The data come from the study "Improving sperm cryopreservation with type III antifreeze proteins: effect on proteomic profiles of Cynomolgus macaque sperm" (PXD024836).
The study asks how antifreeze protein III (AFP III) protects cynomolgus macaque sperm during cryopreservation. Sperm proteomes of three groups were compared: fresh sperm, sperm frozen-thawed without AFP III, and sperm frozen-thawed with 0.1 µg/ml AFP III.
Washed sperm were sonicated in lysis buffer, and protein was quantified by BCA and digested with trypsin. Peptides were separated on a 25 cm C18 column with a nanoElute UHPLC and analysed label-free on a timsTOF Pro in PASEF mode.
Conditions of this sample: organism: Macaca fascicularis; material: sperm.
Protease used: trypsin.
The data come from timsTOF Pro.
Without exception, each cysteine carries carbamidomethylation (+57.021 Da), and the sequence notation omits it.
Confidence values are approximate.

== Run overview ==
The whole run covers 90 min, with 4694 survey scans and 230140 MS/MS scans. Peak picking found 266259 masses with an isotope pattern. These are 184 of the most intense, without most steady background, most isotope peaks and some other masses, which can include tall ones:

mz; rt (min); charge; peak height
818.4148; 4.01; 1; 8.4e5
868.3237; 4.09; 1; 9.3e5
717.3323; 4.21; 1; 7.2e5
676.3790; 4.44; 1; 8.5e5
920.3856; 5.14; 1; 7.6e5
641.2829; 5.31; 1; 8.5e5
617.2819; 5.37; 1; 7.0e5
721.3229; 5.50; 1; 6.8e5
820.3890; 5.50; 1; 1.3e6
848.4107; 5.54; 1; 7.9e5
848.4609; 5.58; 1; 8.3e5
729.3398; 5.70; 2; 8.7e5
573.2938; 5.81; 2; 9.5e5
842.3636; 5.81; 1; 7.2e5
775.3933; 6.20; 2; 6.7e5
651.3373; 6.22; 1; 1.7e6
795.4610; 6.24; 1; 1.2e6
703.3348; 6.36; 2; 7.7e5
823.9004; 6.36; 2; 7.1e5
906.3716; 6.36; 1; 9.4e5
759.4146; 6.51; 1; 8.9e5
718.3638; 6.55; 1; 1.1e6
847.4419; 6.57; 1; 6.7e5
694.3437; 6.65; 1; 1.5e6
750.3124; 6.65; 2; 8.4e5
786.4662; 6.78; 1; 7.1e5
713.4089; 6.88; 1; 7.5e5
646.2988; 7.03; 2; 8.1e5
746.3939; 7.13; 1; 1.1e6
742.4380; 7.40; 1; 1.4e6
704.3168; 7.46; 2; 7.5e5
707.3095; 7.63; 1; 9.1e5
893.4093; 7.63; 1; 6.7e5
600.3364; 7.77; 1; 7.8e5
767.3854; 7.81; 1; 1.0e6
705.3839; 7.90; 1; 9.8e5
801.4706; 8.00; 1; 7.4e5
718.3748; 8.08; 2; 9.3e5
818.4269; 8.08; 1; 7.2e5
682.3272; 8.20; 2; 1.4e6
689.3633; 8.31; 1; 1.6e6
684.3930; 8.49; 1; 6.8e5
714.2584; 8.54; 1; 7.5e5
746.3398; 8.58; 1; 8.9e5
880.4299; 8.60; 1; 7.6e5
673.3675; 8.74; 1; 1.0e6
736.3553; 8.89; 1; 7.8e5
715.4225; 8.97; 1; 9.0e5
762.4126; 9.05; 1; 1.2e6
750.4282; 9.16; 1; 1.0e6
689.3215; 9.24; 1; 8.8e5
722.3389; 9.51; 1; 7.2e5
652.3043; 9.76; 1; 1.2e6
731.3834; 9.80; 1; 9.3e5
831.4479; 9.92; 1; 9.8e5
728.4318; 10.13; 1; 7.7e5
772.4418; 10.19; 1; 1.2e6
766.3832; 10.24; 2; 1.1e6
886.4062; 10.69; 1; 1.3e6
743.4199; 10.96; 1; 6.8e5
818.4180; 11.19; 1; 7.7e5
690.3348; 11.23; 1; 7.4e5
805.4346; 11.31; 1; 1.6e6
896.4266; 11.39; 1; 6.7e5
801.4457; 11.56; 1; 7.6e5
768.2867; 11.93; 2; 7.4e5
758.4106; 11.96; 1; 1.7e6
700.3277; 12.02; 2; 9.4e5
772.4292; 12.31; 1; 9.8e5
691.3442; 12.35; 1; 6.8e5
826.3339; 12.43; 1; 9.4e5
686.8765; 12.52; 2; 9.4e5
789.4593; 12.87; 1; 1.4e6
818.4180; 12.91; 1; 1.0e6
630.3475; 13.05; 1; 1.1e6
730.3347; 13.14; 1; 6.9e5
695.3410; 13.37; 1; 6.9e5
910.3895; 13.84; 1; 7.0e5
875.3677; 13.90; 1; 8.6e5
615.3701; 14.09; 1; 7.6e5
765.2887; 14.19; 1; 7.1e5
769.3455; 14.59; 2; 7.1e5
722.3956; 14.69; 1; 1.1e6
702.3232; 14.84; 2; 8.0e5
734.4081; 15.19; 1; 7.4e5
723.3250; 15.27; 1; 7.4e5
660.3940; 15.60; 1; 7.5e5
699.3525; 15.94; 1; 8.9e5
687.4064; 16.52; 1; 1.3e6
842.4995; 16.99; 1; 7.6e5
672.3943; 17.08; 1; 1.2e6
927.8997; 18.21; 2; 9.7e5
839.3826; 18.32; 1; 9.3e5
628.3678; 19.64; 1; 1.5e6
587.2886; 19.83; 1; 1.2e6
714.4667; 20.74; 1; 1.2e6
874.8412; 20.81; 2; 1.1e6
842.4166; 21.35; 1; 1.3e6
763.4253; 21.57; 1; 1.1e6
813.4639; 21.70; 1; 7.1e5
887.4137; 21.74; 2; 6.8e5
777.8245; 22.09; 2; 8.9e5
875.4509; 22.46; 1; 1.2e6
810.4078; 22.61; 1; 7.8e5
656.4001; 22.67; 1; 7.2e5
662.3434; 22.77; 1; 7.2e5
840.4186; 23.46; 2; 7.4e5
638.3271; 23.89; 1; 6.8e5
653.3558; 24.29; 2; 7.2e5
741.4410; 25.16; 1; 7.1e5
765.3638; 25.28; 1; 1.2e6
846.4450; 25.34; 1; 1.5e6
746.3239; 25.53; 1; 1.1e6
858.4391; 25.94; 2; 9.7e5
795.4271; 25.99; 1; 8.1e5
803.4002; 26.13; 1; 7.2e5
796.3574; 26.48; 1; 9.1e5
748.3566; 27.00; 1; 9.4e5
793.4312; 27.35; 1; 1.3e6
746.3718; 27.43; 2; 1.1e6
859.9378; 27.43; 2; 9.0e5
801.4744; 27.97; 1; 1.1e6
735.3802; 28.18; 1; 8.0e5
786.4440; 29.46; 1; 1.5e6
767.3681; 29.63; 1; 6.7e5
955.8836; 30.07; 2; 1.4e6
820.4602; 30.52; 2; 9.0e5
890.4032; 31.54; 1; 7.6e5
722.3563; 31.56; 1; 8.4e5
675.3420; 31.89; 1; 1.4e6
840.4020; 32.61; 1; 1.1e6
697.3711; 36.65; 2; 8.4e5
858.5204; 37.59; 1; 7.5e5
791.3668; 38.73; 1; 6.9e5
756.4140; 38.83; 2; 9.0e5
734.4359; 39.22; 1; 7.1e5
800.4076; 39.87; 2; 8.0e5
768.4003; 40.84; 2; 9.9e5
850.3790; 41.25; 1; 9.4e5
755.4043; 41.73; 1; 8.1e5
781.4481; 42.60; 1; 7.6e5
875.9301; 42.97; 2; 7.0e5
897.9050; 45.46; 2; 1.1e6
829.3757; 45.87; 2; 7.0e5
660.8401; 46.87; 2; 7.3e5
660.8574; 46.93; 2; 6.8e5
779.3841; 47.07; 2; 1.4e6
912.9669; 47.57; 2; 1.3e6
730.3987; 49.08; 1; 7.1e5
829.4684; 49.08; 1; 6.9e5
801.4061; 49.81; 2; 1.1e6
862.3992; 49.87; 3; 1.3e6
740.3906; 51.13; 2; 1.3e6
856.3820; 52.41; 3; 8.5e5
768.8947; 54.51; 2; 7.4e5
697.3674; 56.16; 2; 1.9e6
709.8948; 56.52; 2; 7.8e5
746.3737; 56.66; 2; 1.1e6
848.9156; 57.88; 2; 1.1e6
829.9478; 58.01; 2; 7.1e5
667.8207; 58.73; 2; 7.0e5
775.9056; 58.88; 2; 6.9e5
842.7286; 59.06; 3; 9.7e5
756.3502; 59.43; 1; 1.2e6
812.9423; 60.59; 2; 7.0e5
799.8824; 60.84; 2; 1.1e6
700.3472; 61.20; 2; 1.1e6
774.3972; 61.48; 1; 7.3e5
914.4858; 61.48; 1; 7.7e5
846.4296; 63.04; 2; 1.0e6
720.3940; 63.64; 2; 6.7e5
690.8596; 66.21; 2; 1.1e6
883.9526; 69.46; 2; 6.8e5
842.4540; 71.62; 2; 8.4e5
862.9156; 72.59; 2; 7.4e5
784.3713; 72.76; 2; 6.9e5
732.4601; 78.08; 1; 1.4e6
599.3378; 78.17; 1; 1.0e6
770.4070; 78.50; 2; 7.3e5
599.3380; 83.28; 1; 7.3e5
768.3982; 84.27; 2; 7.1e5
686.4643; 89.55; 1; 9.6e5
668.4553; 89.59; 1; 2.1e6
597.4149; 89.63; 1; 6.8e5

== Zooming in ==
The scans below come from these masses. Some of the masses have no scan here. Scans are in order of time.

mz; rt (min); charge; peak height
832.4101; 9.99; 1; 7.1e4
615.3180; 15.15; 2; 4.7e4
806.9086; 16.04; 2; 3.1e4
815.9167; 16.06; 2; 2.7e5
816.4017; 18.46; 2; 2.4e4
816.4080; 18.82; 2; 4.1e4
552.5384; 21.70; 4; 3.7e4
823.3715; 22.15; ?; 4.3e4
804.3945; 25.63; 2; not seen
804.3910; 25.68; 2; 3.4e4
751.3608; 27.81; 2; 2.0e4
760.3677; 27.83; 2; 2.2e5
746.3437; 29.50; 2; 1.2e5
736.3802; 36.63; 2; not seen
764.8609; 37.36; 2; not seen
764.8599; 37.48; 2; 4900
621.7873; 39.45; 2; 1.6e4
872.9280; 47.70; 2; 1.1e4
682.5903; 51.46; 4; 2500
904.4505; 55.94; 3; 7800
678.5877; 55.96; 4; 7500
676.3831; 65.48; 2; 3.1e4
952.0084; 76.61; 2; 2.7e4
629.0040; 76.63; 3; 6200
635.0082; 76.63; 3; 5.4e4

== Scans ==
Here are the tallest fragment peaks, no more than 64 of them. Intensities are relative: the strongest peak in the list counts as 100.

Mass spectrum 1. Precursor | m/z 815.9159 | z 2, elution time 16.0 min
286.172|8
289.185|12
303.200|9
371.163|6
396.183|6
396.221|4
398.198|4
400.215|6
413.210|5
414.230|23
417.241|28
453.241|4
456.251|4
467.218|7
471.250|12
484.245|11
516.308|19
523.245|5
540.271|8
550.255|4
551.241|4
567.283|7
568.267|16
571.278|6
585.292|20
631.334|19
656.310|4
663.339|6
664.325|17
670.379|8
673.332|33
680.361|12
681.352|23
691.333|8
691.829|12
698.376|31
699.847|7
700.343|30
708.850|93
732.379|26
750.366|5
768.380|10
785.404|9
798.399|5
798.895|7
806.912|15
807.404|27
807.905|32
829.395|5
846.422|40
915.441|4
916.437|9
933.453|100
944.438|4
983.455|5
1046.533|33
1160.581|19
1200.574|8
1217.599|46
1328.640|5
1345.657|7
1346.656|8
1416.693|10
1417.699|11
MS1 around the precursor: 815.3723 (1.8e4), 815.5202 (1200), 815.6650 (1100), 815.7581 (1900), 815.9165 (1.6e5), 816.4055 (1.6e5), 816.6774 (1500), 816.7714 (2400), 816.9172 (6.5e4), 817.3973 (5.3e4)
What each peak is:
289.185  y3 +AAK
417.241  y4 +Q
516.308  y5 +V
631.334  y6 +D
732.379  y7 +T
846.422  y8 +N
933.453  y9 +S
1046.533  y10 +L
1160.581  y11 +N
1217.599  y12 +G
1345.657  y13 +Q
673.332  y13²⁺
1416.693  y14 +A
708.850  y14²⁺
286.172  b3 +TIA
414.230  b4 +Q
471.250  b5 +G
585.292  b6 +N
698.376  b7 +L
785.404  b8 +S
400.215  y4-NH3
829.395  y8-NH3
915.441  y9-H2O
1200.574  y12-NH3
1328.640  y13-NH3
664.325  y13-H2O²⁺
699.847  y14-H2O²⁺
700.343  y14-NH3²⁺
396.221  b4-H2O
453.241  b5-H2O
567.283  b6-H2O
568.267  b6-NH3
680.361  b7-H2O
681.352  b7-NH3
768.380  b8-NH3
670.379  a7
806.912  precursor-H2O²⁺
807.404  precursor-NH3²⁺
371.163  int. AQGN
413.210  int. QGNL
807.905  precursor-NH3²⁺ isotope
1346.656  y13 isotope
1417.699  y14 isotope
Sequence: TIAQGNLSNTDVQAAK
Probability correct: 0.99
Close rivals: none

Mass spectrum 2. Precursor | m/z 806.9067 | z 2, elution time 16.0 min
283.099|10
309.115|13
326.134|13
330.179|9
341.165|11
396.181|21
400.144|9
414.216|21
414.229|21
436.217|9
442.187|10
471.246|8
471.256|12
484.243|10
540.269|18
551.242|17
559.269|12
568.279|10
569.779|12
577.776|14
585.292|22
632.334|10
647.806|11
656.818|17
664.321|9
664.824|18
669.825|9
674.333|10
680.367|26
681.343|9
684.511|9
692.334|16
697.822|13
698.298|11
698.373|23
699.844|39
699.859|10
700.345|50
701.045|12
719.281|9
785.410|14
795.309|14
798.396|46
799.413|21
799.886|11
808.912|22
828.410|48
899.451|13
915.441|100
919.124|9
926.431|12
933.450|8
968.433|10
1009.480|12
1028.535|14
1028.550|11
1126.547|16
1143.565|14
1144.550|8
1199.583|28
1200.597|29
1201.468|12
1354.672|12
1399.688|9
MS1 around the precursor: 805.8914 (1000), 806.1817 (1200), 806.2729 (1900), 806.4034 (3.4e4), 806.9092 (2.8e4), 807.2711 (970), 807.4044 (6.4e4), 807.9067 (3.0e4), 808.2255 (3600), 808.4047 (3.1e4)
What each peak is:
828.410  y8
915.441  y9 +S
1028.535  y10 +L
1199.583  y12 +GN
664.321  y13²⁺ +Q
699.859  y14²⁺ +A
414.229  b4
471.256  b5 +G
585.292  b6 +N
698.373  b7 +L
785.410  b8 +S
899.451  b9 +N
680.367  b7-H2O
681.343  b7-NH3
798.396  precursor-NH3²⁺
400.144  int. SNT(-h2o)D
1200.597  y12 isotope
Sequence: TIAQGNLSNT(-h2o)DVQAAK
Probability correct: 0.50
Close rivals: TIAQGNLSNTD(-h2o)VQAAK - 0.35

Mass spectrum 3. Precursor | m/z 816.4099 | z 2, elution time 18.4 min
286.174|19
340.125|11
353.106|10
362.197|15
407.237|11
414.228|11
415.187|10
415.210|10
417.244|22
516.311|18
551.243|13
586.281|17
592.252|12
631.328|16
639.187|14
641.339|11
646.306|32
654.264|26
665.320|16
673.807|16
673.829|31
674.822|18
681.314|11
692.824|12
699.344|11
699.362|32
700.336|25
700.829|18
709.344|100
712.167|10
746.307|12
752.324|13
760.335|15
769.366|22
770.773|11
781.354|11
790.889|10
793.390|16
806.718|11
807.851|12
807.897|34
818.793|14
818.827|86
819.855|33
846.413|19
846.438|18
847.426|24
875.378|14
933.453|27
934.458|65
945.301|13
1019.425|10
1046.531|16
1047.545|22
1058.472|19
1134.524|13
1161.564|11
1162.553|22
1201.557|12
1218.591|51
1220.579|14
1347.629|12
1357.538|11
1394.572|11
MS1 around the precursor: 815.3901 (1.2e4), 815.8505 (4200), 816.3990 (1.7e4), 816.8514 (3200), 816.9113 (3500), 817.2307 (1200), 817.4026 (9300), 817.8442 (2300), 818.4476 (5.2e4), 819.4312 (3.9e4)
Against scan 1, the neutral mass is about 0.99 Da heavier. Shared peaks include scan 1's b3, b4, y4, y5, y6, y8, y9 and y10. Shifted by that mass, divided by the ion's charge: that scan's b6 to 586.281, b7 to 699.362, y11 to 1161.564, y12 to 1218.591, y13²⁺ to 673.829.
What each peak is:
417.244  y4
516.311  y5 +V
631.328  y6 +D
846.438  y8 +NT
933.453  y9 +S
1046.531  y10 +L
1161.564  y11 +N(deam)
1218.591  y12 +G
673.829  y13²⁺ +Q
709.344  y14²⁺ +A
286.174  b3 +TIA
414.228  b4 +Q
586.281  b6 +GN(deam)
699.362  b7 +L
415.210  y8-NH3²⁺
1201.557  y12-NH3
665.320  y13-NH3²⁺
700.336  y14-H2O²⁺
700.829  y14-NH3²⁺
769.366  b8-NH3
807.897  precursor-NH3²⁺
Sequence: TIAQGN(deam)LSNTDVQAAK
Probability correct: 0.99
Close rivals: none

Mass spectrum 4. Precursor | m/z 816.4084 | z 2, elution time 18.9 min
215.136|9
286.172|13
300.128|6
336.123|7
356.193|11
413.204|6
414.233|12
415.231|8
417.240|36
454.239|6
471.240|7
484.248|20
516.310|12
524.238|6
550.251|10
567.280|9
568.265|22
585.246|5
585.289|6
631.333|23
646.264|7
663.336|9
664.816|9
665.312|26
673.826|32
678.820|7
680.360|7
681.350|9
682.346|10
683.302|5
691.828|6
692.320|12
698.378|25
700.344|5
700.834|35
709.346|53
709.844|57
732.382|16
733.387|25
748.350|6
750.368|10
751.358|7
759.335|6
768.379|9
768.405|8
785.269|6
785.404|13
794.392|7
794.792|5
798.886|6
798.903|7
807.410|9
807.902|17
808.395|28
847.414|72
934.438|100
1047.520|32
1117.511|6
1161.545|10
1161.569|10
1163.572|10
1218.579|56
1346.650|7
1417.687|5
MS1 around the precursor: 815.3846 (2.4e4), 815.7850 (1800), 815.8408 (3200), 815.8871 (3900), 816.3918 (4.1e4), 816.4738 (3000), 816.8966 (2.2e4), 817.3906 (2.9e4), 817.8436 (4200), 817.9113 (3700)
The same precursor as scan 3. A modification may sit on another residue here, which would move the fragments between the two sites. The peaks in common include that scan's b4, y4, y5, y6, y11, y12, y13²⁺ and y14²⁺.
What each peak is:
417.240  y4
516.310  y5 +V
631.333  y6 +D
732.382  y7 +T
847.414  y8 +N(deam)
934.438  y9 +S
1047.520  y10 +L
1161.569  y11 +N
1218.579  y12 +G
1346.650  y13 +Q
673.826  y13²⁺
1417.687  y14 +A
709.346  y14²⁺
215.136  b2 +TI
286.172  b3 +A
414.233  b4 +Q
585.289  b6 +GN
698.378  b7 +L
785.404  b8 +S
664.816  y13-H2O²⁺
665.312  y13-NH3²⁺
700.344  y14-H2O²⁺
700.834  y14-NH3²⁺
567.280  b6-H2O
568.265  b6-NH3
680.360  b7-H2O
681.350  b7-NH3
768.379  b8-NH3
807.410  precursor-H2O²⁺
807.902  precursor-NH3²⁺
300.128  int. QGN
709.844  y14²⁺ isotope
Sequence: TIAQGNLSN(deam)TDVQAAK
Probability correct: 0.98
Close rivals: none

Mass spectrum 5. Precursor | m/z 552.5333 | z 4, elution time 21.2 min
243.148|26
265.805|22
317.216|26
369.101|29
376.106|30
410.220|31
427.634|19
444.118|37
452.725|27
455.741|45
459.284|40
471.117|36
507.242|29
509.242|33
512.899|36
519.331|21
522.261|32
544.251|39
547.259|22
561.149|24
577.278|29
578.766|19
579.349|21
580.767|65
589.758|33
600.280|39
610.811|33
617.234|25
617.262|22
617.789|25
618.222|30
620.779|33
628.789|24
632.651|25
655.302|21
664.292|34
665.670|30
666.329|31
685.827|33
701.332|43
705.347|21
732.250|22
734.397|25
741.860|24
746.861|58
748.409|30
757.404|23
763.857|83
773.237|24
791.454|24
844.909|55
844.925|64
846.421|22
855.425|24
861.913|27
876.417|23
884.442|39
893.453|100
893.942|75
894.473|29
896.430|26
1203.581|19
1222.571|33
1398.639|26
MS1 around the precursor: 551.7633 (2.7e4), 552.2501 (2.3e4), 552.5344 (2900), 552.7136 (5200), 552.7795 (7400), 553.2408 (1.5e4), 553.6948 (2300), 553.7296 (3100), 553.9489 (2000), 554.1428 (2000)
What each peak is:
317.216  y3 +GLK
459.284  y5 +AA
876.417  y9
507.242  y10²⁺ +H
746.861  y14²⁺
844.925  y16²⁺ +PV
893.453  y17²⁺ +P
884.442  y17-H2O²⁺
Sequence: PVPQPPVPRPEHCEGAAAGLK
Probability correct: 0.90
Close rivals: none

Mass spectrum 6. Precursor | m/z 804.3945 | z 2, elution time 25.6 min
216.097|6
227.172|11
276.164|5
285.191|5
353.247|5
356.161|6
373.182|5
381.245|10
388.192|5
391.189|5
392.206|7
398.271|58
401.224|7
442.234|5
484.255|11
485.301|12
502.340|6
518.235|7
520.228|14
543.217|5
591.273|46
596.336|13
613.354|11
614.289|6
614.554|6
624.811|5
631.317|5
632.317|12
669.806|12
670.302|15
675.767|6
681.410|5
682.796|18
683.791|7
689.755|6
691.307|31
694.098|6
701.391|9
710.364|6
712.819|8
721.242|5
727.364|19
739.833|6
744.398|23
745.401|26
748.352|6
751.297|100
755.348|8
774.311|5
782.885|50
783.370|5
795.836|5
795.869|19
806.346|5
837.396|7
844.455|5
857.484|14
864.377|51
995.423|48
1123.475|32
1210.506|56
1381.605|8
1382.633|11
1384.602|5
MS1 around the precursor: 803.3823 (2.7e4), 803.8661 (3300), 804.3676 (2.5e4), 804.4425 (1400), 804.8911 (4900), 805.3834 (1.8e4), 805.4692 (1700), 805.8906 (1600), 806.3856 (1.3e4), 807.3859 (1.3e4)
What each peak is:
276.164  y2 +TR
391.189  y3 +D
520.228  y4 +E
591.273  y5 +A
751.297  y6 +C
864.377  y7 +I
995.423  y8 +M
1123.475  y9 +Q
1210.506  y10 +S
1381.605  y11 +K(carb)
691.307  y11²⁺
227.172  b2 +II
398.271  b3 +K(carb)
485.301  b4 +S
613.354  b5 +Q
744.398  b6 +M
857.484  b7 +I
373.182  y3-H2O
682.796  y11-NH3²⁺
381.245  b3-NH3
596.336  b5-NH3
727.364  b6-NH3
795.869  precursor-NH3²⁺
216.097  int. SQ
285.191  int. IK(carb)
518.235  int. K(carb)SQM
Sequence: IIK(carb)SQMICAEDTR
Probability correct: 0.90
Close rivals: none

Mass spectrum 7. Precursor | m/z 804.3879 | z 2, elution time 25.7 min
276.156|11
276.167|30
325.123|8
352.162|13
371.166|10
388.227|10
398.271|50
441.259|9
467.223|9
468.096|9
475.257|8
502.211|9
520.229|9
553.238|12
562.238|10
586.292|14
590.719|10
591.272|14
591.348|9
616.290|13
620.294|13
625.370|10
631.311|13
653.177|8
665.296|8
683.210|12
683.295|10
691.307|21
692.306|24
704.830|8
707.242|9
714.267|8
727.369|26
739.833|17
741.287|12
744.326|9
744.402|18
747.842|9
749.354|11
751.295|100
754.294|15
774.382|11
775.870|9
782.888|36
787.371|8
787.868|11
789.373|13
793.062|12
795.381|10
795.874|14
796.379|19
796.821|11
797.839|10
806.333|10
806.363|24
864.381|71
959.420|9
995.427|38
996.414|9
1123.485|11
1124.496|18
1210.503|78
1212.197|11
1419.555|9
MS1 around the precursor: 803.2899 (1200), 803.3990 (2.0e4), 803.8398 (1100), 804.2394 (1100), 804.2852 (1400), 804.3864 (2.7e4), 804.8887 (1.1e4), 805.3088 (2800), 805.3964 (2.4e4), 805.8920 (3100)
The same precursor as scan 6 and at about the same time. The peaks in common include that scan's y4, y5, y6, y7, y8, y9, y10 and y11²⁺.
What each peak is:
276.167  y2 +TR
520.229  y4 +ED
591.272  y5 +A
751.295  y6 +C
864.381  y7 +I
995.427  y8 +M
1123.485  y9 +Q
562.238  y9²⁺
1210.503  y10 +S
691.307  y11²⁺ +K(carb)
747.842  y12²⁺ +I
398.271  b3 +IIK(carb)
744.402  b6 +SQM
553.238  y9-H2O²⁺
727.369  b6-NH3
795.381  precursor-H2O²⁺
795.874  precursor-NH3²⁺
796.379  precursor-NH3²⁺ isotope
Sequence: IIK(carb)SQMICAEDTR
Probability correct: 0.90
Close rivals: none

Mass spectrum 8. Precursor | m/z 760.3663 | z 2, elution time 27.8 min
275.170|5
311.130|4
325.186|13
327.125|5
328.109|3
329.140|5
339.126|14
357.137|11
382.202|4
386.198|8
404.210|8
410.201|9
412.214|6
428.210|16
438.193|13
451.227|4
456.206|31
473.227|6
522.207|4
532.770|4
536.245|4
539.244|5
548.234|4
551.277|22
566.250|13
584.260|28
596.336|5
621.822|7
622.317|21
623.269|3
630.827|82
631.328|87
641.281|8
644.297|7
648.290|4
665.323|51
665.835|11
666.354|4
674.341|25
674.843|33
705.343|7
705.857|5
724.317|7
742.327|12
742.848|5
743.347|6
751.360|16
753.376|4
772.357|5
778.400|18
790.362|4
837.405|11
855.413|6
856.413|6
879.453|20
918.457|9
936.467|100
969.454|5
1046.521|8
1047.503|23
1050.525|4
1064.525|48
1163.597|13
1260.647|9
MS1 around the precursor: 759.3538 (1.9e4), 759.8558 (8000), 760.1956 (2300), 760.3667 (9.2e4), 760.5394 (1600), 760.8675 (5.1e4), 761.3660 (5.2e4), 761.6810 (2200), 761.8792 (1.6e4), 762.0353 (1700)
What each peak is:
275.170  y2 +QK
404.210  y3 +E
551.277  y4 +F
665.323  y5 +N
778.400  y6 +I
879.453  y7 +T
936.467  y8 +G
1064.525  y9 +Q
532.770  y9²⁺
1163.597  y10 +V
1260.647  y11 +P
630.827  y11²⁺
674.341  y12²⁺ +S
357.137  b4
456.206  b5 +V
584.260  b6 +Q
641.281  b7 +G
742.327  b8 +T
855.413  b9 +I
969.454  b10 +N
386.198  y3-H2O
648.290  y5-NH3
918.457  y8-H2O
1046.521  y9-H2O
1047.503  y9-NH3
621.822  y11-H2O²⁺
622.317  y11-NH3²⁺
665.835  y12-NH3²⁺
339.126  b4-H2O
438.193  b5-H2O
566.250  b6-H2O
623.269  b7-H2O
724.317  b8-H2O
837.405  b9-H2O
329.140  a4
428.210  a5
751.360  precursor-H2O²⁺
325.186  int. PVQ
382.202  int. PVQG
412.214  int. SPVQ
596.336  int. PVQGTI
631.328  y11²⁺ isotope
674.843  y12²⁺ isotope
856.413  b9 isotope
Sequence: GDSPVQGTINFEQK
Probability correct: 0.99
Close rivals: none

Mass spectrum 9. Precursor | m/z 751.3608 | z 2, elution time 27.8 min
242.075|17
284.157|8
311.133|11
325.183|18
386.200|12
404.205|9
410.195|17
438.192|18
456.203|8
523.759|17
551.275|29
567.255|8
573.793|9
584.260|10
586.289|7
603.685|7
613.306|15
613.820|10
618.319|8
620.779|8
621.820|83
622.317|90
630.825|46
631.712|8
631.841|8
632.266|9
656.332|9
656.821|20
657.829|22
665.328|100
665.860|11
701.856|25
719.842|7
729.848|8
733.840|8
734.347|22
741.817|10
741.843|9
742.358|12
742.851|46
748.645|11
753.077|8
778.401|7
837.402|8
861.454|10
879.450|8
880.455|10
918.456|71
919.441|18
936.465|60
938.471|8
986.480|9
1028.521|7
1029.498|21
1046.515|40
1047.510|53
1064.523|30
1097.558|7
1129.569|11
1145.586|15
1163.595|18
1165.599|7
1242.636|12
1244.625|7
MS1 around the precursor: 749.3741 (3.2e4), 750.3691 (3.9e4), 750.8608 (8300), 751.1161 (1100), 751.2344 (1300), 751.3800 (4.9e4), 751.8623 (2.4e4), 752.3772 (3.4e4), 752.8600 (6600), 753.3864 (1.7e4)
Against scan 8, this peptide measures about 18.01 Da lighter. Recurring here: scan 8's b5, b6, y3, y4 and y6. Shifted by that mass, divided by the ion's charge: scan 8's b9 to 837.402, y8 to 918.456, y9 to 1046.515, y9²⁺ to 523.759, y10 to 1145.586.
What each peak is:
404.205  y3 +EQK
551.275  y4 +F
778.401  y6 +IN
918.456  y8 +GT(-h2o)
1046.515  y9 +Q
523.759  y9²⁺
1145.586  y10 +V
1242.636  y11 +P
621.820  y11²⁺
456.203  b5
584.260  b6 +Q
837.402  b9 +GT(-h2o)I
386.200  y3-H2O
1029.498  y9-NH3
613.306  y11-NH3²⁺
656.332  y12-H2O²⁺
656.821  y12-NH3²⁺
242.075  b3-H2O
438.192  b5-H2O
742.358  precursor-H2O²⁺
742.851  precursor-NH3²⁺
284.157  int. SPV
325.183  int. PVQ
622.317  y11²⁺ isotope
Sequence: GDSPVQGT(-h2o)INFEQK
Probability correct: 0.60
Close rivals: GDS(-h2o)PVQGTINFEQK - 0.05

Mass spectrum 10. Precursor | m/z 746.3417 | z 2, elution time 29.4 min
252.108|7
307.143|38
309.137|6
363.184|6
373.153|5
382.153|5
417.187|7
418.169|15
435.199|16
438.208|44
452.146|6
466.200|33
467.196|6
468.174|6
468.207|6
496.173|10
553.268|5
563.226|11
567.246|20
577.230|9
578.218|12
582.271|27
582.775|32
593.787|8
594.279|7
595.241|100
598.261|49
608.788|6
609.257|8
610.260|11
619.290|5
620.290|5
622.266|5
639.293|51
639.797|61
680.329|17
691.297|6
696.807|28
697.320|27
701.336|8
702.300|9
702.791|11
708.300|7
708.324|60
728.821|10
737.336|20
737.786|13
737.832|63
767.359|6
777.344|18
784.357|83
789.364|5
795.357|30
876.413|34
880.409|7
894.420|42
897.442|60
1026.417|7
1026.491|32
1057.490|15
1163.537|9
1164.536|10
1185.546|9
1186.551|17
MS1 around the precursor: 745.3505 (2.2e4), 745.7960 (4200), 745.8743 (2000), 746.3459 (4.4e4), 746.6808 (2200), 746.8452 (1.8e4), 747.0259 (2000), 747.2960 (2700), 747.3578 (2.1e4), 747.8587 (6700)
What each peak is:
307.143  y2 +CK
435.199  y3 +Q
598.261  y4 +Y
697.320  y5 +V
784.357  y6 +S
897.442  y7 +I
1026.491  y8 +E
1163.537  y9 +H
582.271  y9²⁺
639.293  y10²⁺ +N
696.807  y11²⁺ +D
466.200  b4
595.241  b5 +E
708.324  b6 +I
795.357  b7 +S
894.420  b8 +V
1057.490  b9 +Y
1185.546  b10 +Q
417.187  y3-H2O
418.169  y3-NH3
880.409  y7-NH3
577.230  b5-H2O
578.218  b5-NH3
691.297  b6-NH3
777.344  b7-H2O
876.413  b8-H2O
438.208  a4
567.246  a5
680.329  a6
767.359  a7
737.336  precursor-H2O²⁺
737.832  precursor-NH3²⁺
252.108  int. NH
496.173  int. DNHE
582.775  y9²⁺ isotope
639.797  y10²⁺ isotope
1164.536  y9 isotope
Sequence: VDNHEISVYQCK
Probability correct: 0.99
Close rivals: none

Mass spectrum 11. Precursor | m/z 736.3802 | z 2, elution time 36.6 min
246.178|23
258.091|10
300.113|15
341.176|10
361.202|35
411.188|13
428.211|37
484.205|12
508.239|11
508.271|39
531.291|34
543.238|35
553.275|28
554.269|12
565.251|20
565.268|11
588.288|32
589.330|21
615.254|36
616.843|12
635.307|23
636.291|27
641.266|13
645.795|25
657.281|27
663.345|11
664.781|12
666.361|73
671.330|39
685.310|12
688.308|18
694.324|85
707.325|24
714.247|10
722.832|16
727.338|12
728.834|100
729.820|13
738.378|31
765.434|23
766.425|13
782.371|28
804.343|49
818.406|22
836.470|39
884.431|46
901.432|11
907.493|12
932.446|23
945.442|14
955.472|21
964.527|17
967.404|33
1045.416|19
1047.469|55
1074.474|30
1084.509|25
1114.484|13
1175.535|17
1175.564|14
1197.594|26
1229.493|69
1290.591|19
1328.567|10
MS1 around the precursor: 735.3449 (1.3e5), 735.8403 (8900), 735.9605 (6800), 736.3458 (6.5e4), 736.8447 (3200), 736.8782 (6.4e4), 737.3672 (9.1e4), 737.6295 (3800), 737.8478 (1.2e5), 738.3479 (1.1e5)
What each peak is:
553.275  y5
666.361  y6 +L
765.434  y7 +V
836.470  y8 +A
907.493  y9 +A
964.527  y10 +G
531.291  y11²⁺ +P
411.188  b4
508.239  b5 +P
565.268  b6 +G
636.291  b7 +A
707.325  b8 +A
Sequence: (pyro)-QELGPGAAVLGSPHR
Probability correct: 0.99
Close rivals: none
Probable co-eluting peptide: FKLEAPDADELPK (2+, m/z 736.88): b5 589.330, y8 884.431, y9 955.472, y10 1084.509, y11 1197.594

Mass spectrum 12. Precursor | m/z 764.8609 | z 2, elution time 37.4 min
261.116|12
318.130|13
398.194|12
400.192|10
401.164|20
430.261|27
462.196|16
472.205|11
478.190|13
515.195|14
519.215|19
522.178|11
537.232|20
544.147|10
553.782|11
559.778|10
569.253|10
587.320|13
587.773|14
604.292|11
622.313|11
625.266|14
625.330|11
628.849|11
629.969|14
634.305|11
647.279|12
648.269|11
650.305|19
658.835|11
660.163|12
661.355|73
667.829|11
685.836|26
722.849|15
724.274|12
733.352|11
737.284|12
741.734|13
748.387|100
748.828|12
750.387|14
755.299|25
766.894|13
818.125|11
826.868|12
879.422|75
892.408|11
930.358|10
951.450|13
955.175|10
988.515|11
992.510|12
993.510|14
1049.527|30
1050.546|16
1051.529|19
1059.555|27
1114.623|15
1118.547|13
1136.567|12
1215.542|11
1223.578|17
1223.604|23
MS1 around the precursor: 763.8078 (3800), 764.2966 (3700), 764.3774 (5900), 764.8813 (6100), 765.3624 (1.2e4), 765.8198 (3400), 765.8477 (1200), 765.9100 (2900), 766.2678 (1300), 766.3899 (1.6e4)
What each peak is:
661.355  y7
748.387  y8 +S
879.422  y9 +M
992.510  y10 +L
1049.527  y11 +G
1136.567  y12 +S
1223.604  y13 +S
685.836  y14²⁺ +F
537.232  b6
650.305  b7 +L
587.320  y6-NH3
1118.547  y12-H2O
559.778  y12-H2O²⁺
462.196  b5-H2O
519.215  b6-H2O
622.313  a7
993.510  y10 isotope
Sequence: SAFSSGLMSGTGSALR
Probability correct: 0.90
Close rivals: none

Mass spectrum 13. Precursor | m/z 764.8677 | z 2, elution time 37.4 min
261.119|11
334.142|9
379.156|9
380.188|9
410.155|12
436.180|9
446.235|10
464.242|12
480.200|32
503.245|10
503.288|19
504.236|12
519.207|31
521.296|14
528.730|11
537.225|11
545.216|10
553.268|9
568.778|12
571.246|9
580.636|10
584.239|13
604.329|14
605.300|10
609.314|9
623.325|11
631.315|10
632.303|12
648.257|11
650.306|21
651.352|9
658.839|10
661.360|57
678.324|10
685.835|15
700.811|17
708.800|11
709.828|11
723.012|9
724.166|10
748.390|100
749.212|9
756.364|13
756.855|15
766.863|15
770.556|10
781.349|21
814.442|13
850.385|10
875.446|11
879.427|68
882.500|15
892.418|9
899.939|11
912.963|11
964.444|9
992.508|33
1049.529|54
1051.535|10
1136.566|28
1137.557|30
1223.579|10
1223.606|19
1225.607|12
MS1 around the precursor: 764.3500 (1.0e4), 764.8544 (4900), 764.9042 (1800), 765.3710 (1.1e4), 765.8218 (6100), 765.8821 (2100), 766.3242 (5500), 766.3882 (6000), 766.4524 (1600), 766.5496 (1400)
Same precursor as scan 12 and at about the same time. The peaks in common include scan 12's y7, y8, y9, y10, y11, y12, y13 and y14²⁺.
What each peak is:
503.288  y5
604.329  y6 +T
661.360  y7 +G
748.390  y8 +S
879.427  y9 +M
992.508  y10 +L
1049.529  y11 +G
1136.566  y12 +S
568.778  y12²⁺
1223.606  y13 +S
685.835  y14²⁺ +F
480.200  b5
537.225  b6 +G
650.306  b7 +L
781.349  b8 +M
519.207  b6-H2O
632.303  b7-H2O
756.364  precursor-NH3²⁺
379.156  int. FSSG
Sequence: SAFSSGLMSGTGSALR
Probability correct: 0.99
Close rivals: none

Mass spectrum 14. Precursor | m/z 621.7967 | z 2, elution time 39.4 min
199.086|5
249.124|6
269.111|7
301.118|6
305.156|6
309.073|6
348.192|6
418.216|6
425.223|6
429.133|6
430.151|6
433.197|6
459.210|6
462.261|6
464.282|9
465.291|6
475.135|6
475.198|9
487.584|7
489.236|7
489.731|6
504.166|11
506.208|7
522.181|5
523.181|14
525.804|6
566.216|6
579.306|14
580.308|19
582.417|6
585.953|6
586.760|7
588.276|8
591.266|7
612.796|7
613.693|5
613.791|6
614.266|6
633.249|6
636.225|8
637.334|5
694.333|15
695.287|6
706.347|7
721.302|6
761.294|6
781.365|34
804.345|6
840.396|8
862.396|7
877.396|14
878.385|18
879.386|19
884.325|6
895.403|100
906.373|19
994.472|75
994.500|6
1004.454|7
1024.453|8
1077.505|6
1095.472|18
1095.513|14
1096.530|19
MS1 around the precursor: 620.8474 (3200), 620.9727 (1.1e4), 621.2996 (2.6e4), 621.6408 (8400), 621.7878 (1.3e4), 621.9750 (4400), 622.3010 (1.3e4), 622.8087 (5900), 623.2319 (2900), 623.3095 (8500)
What each peak is:
464.282  y4
579.306  y5 +D
694.333  y6 +D
781.365  y7 +S
895.403  y8 +N
994.472  y9 +V
1095.513  y10 +T
249.124  b2 +FT
348.192  b3 +V
877.396  y8-H2O
878.385  y8-NH3
489.236  y9-NH3²⁺
1077.505  y10-H2O
761.294  b7-H2O
612.796  precursor-H2O²⁺
879.386  y8-NH3 isotope
Sequence: FTVNSDDFGIK
Probability correct: 0.99
Close rivals: none

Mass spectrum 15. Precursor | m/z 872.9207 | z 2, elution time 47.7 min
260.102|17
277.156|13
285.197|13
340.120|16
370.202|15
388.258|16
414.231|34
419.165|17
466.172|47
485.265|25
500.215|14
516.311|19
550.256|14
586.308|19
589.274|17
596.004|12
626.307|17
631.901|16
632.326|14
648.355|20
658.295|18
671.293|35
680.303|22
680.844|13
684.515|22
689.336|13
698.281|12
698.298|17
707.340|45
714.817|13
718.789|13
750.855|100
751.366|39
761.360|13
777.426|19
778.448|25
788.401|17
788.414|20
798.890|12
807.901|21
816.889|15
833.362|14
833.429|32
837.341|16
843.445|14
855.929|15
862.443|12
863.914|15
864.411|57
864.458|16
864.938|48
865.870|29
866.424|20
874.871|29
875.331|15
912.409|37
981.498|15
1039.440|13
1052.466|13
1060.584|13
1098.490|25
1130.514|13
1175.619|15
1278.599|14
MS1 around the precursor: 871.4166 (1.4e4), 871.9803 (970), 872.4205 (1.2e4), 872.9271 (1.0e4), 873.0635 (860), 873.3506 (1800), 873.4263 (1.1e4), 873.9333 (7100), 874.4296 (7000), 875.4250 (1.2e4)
What each peak is:
388.258  y4
516.311  y6 +AG
833.429  y8 +WM
707.340  y13²⁺
750.855  y14²⁺ +S
698.298  b6
912.409  b8 +IT
1098.490  b9 +W
714.817  b13²⁺
798.890  y15-NH3²⁺
863.914  precursor-H2O²⁺
864.411  precursor-NH3²⁺
260.102  int. MAG
340.120  int. SHD
Sequence: MLSHDNITWMAGAVAK
Probability correct: 0.99
Close rivals: none

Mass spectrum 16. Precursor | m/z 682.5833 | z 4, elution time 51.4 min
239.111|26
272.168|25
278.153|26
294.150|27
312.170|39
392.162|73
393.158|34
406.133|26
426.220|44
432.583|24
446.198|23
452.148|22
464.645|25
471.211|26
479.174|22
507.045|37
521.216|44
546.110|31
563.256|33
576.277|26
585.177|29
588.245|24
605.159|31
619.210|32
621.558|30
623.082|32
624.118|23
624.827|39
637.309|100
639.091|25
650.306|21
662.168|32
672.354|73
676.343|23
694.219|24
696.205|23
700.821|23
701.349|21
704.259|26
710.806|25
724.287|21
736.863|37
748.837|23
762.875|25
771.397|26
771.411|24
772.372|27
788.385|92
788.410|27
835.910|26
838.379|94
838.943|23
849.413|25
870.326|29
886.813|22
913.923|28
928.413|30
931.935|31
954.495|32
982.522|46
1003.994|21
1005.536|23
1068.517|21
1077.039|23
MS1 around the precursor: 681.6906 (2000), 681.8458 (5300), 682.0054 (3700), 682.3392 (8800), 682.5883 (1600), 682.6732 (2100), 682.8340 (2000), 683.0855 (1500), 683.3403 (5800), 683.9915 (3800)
What each peak is:
426.220  y3 +NHR
672.354  y5 +FV
771.411  y6 +V
982.522  y9 +GGP
788.410  y14²⁺
576.277  b5
Sequence: ALPM(ox)FESNFVQVTHQGGPVFVNHR
Probability correct: 0.90
Close rivals: none

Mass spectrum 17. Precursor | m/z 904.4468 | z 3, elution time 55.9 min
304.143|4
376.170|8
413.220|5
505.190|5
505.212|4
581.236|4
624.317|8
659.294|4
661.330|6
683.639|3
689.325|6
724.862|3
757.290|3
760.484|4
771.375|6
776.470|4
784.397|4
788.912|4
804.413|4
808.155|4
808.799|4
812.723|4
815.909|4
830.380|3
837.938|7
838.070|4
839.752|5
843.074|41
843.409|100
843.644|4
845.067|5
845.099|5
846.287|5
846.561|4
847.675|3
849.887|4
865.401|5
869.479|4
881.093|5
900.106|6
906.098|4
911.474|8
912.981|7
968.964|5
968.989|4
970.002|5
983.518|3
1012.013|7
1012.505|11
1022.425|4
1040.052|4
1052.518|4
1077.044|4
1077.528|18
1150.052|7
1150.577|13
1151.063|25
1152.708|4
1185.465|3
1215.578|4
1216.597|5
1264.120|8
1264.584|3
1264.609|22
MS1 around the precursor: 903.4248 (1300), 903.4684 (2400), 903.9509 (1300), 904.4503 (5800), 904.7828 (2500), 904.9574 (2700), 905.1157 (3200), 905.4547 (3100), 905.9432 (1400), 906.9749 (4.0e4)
What each peak is:
624.317  y11²⁺
837.938  y15²⁺
911.474  y16²⁺ +F
1012.013  y18²⁺ +SN
1150.052  y20²⁺ +FE
1215.578  y21²⁺ +M
1264.120  y22²⁺ +P
843.074  y22³⁺
413.220  b4
689.325  b6 +FE
1264.609  b11
865.401  b15²⁺
661.330  a6
843.409  y22³⁺ isotope
Sequence: ALPMFESNFVQVTHQGGPVFVNHR
Probability correct: 0.90
Close rivals: none

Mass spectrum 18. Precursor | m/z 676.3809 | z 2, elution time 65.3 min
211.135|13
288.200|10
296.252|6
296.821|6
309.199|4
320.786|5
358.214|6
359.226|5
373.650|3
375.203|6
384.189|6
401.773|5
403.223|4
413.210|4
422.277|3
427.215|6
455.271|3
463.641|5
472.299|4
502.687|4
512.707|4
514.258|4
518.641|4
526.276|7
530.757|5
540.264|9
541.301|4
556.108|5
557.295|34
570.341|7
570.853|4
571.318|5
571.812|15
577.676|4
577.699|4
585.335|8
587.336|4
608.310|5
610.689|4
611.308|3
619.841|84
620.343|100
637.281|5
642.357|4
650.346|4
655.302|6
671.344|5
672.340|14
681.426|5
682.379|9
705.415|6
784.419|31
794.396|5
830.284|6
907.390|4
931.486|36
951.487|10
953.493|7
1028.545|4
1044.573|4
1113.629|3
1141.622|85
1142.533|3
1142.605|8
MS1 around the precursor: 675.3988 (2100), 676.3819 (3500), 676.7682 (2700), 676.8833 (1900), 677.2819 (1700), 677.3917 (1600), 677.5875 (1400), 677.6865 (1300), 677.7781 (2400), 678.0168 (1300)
What each peak is:
288.200  y2 +LR
403.223  y3 +D
557.295  y5 +PG
671.344  y6 +N
784.419  y7 +L
931.486  y8 +F
1044.573  y9 +L
1141.622  y10 +P
571.318  y10²⁺
619.841  y11²⁺ +P
681.426  b6
540.264  y5-NH3
585.335  int. PLFLN
620.343  y11²⁺ isotope
Sequence: LPPLFLNPGDLR
Probability correct: 0.99
Close rivals: none

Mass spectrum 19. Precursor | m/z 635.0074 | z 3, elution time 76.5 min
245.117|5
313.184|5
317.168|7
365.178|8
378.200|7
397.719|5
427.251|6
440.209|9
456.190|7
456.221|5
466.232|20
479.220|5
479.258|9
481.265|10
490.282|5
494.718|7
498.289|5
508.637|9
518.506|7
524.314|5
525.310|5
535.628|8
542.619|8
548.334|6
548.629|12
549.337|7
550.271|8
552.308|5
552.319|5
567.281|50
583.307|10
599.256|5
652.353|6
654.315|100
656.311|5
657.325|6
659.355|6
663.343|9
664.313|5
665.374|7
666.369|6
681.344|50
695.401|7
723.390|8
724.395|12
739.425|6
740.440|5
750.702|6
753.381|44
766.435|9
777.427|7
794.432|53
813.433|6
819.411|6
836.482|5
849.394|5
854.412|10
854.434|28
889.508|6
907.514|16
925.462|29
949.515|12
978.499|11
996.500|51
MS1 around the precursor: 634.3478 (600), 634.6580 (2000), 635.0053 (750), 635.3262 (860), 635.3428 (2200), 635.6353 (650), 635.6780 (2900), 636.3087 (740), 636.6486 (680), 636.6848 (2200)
What each peak is:
466.232  y4
567.281  y5 +T
654.315  y6 +S
753.381  y7 +V
854.434  y8 +T
925.462  y9 +A
996.500  y10 +A
552.308  b7
681.344  b8 +E
794.432  b9 +L
907.514  b10 +L
978.499  y10-H2O
663.343  b8-H2O
889.508  b10-H2O
524.314  a7
766.435  a9
427.251  int. AELL
440.209  int. PAAAE
Sequence: LAGPAAAELLAATVSTGFSR
Probability correct: 0.99
Close rivals: none

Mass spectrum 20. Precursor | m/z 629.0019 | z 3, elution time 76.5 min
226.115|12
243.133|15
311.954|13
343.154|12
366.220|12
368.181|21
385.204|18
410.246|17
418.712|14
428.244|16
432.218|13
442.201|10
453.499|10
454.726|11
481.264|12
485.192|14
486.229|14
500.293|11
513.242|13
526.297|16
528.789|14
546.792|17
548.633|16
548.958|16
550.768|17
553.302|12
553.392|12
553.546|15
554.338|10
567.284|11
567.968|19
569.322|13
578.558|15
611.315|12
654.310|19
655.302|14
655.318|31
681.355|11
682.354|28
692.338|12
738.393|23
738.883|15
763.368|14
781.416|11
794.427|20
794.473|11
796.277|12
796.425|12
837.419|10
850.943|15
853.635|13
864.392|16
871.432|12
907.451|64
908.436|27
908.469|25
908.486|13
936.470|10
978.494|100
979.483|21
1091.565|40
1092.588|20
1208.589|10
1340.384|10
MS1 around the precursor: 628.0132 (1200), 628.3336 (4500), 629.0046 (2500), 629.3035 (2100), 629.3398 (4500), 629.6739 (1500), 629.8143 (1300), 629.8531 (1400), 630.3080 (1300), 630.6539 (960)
What each peak is:
567.284  y5
654.310  y6 +S
418.712  y8²⁺ +T(-h2o)V
907.451  y9 +A
978.494  y10 +A
1091.565  y11 +L
738.393  y15²⁺
850.943  y18²⁺ +GPA
410.246  b5
481.264  b6 +A
681.355  b8 +AE
794.427  b9 +L
226.115  int. AGP
385.204  int. AAEL
Sequence: LAGPAAAELLAAT(-h2o)VSTGFSR
Probability correct: 0.40
Close rivals: none

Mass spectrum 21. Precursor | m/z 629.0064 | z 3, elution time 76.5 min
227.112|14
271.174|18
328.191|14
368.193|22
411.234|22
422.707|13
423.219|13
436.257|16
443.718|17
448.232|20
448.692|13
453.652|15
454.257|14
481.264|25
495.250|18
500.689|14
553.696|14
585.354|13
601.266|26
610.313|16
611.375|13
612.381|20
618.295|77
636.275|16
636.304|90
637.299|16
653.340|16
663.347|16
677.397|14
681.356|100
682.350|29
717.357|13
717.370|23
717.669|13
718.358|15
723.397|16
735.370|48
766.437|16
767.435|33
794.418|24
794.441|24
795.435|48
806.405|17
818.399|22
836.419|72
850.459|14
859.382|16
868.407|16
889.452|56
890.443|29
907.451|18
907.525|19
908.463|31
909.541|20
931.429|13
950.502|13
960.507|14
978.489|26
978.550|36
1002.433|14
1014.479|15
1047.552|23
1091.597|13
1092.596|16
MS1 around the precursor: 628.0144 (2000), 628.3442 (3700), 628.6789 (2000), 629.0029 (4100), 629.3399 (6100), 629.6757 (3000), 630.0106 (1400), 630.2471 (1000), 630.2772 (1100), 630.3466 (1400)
What each peak is:
448.232  y4
636.304  y6 +ST
735.370  y7 +V
368.193  y7²⁺
836.419  y8 +T
907.451  y9 +A
978.489  y10 +A
1091.597  y11 +L
681.356  b8
794.441  b9 +L
907.525  b10 +L
978.550  b11 +A
227.112  y2-NH3
618.295  y6-H2O
717.370  y7-H2O
718.358  y7-NH3
889.452  y9-H2O
890.443  y9-NH3
960.507  y10-H2O
663.347  b8-H2O
766.437  a9
1092.596  y11 isotope
Sequence: LAGPAAAELLAATVSTGFS(-h2o)R
Probability correct: 0.30
Close rivals: none

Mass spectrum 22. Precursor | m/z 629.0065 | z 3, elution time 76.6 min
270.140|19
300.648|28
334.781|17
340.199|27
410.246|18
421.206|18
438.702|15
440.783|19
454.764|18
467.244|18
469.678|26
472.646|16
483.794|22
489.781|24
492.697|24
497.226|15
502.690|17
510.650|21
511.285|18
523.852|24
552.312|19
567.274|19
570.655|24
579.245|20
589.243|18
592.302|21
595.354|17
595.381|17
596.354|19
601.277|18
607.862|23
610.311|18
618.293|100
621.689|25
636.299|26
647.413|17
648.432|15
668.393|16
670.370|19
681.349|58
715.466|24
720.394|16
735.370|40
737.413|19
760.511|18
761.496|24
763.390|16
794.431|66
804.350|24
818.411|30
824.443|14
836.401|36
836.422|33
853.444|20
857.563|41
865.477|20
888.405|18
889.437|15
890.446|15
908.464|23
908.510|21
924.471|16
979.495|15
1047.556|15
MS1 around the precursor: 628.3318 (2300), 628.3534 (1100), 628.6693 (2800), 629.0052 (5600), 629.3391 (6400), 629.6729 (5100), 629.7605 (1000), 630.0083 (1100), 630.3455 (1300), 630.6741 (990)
What each peak is:
567.274  y5
636.299  y6 +S(-h2o)
735.370  y7 +V
836.422  y8 +T
410.246  b5
552.312  b7 +AA
681.349  b8 +E
794.431  b9 +L
618.293  y6-H2O
818.411  y8-H2O
889.437  y9-H2O
890.446  y9-NH3
270.140  int. TVS(-h2o)
Sequence: LAGPAAAELLAATVS(-h2o)TGFSR
Probability correct: 0.30
Close rivals: LAGPAAAELLAATVST(-h2o)GFSR - 0.05

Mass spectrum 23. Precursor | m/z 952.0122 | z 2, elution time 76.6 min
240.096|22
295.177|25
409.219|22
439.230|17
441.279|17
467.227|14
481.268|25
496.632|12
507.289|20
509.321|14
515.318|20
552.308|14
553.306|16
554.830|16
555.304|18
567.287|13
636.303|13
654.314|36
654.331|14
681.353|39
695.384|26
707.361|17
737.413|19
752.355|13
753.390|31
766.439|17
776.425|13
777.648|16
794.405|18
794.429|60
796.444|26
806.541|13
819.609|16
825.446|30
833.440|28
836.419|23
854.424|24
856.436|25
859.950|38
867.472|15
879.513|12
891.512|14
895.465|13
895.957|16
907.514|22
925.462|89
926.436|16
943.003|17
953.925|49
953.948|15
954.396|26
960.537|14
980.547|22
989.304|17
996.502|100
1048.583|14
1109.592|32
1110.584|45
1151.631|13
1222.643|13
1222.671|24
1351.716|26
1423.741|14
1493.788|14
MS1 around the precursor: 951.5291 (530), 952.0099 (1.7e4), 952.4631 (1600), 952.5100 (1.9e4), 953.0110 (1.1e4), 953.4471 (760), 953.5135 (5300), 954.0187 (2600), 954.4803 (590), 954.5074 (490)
The same neutral mass as scan 19, in a different charge state and at about the same time. Recurring here: scan 19's b9, b10, y5, y6, y7, y8, y9 and y10.
What each peak is:
409.219  y3 +FSR
567.287  y5 +TG
654.314  y6 +S
753.390  y7 +V
854.424  y8 +T
925.462  y9 +A
996.502  y10 +A
1109.592  y11 +L
555.304  y11²⁺
1222.671  y12 +L
1351.716  y13 +E
1493.788  y15 +AA
859.950  y18²⁺ +GPA
895.465  y19²⁺ +A
481.268  b6
552.308  b7 +A
681.353  b8 +E
794.429  b9 +L
907.514  b10 +L
636.303  y6-H2O
836.419  y8-H2O
776.425  b9-H2O
960.537  b11-H2O
766.439  a9
943.003  precursor-H2O²⁺
Sequence: LAGPAAAELLAATVSTGFSR
Probability correct: 0.99
Close rivals: none

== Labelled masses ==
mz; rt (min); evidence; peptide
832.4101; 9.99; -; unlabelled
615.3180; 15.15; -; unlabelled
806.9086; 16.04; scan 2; TIAQGNLSNT(-h2o)DVQAAK (only a guess)
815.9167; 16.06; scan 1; TIAQGNLSNTDVQAAK
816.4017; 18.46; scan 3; TIAQGN(deam)LSNTDVQAAK
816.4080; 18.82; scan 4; TIAQGNLSN(deam)TDVQAAK
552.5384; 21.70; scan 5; PVPQPPVPRPEHCEGAAAGLK
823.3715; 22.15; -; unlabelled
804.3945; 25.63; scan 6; IIK(carb)SQMICAEDTR
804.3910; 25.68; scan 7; IIK(carb)SQMICAEDTR
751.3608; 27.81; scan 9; GDSPVQGT(-h2o)INFEQK (uncertain)
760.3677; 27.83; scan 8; GDSPVQGTINFEQK
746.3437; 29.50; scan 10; VDNHEISVYQCK
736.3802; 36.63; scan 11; (pyro)-QELGPGAAVLGSPHR
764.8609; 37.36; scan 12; SAFSSGLMSGTGSALR
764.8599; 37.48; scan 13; SAFSSGLMSGTGSALR
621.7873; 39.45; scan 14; FTVNSDDFGIK
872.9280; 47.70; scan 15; MLSHDNITWMAGAVAK
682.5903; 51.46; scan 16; ALPM(ox)FESNFVQVTHQGGPVFVNHR
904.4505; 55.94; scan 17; ALPMFESNFVQVTHQGGPVFVNHR
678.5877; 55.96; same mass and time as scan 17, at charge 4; ALPMFESNFVQVTHQGGPVFVNHR
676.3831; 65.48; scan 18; LPPLFLNPGDLR
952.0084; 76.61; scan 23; LAGPAAAELLAATVSTGFSR
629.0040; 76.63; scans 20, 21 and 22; LAGPAAAELLAAT(-h2o)VSTGFSR (only a guess)
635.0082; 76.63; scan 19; LAGPAAAELLAATVSTGFSR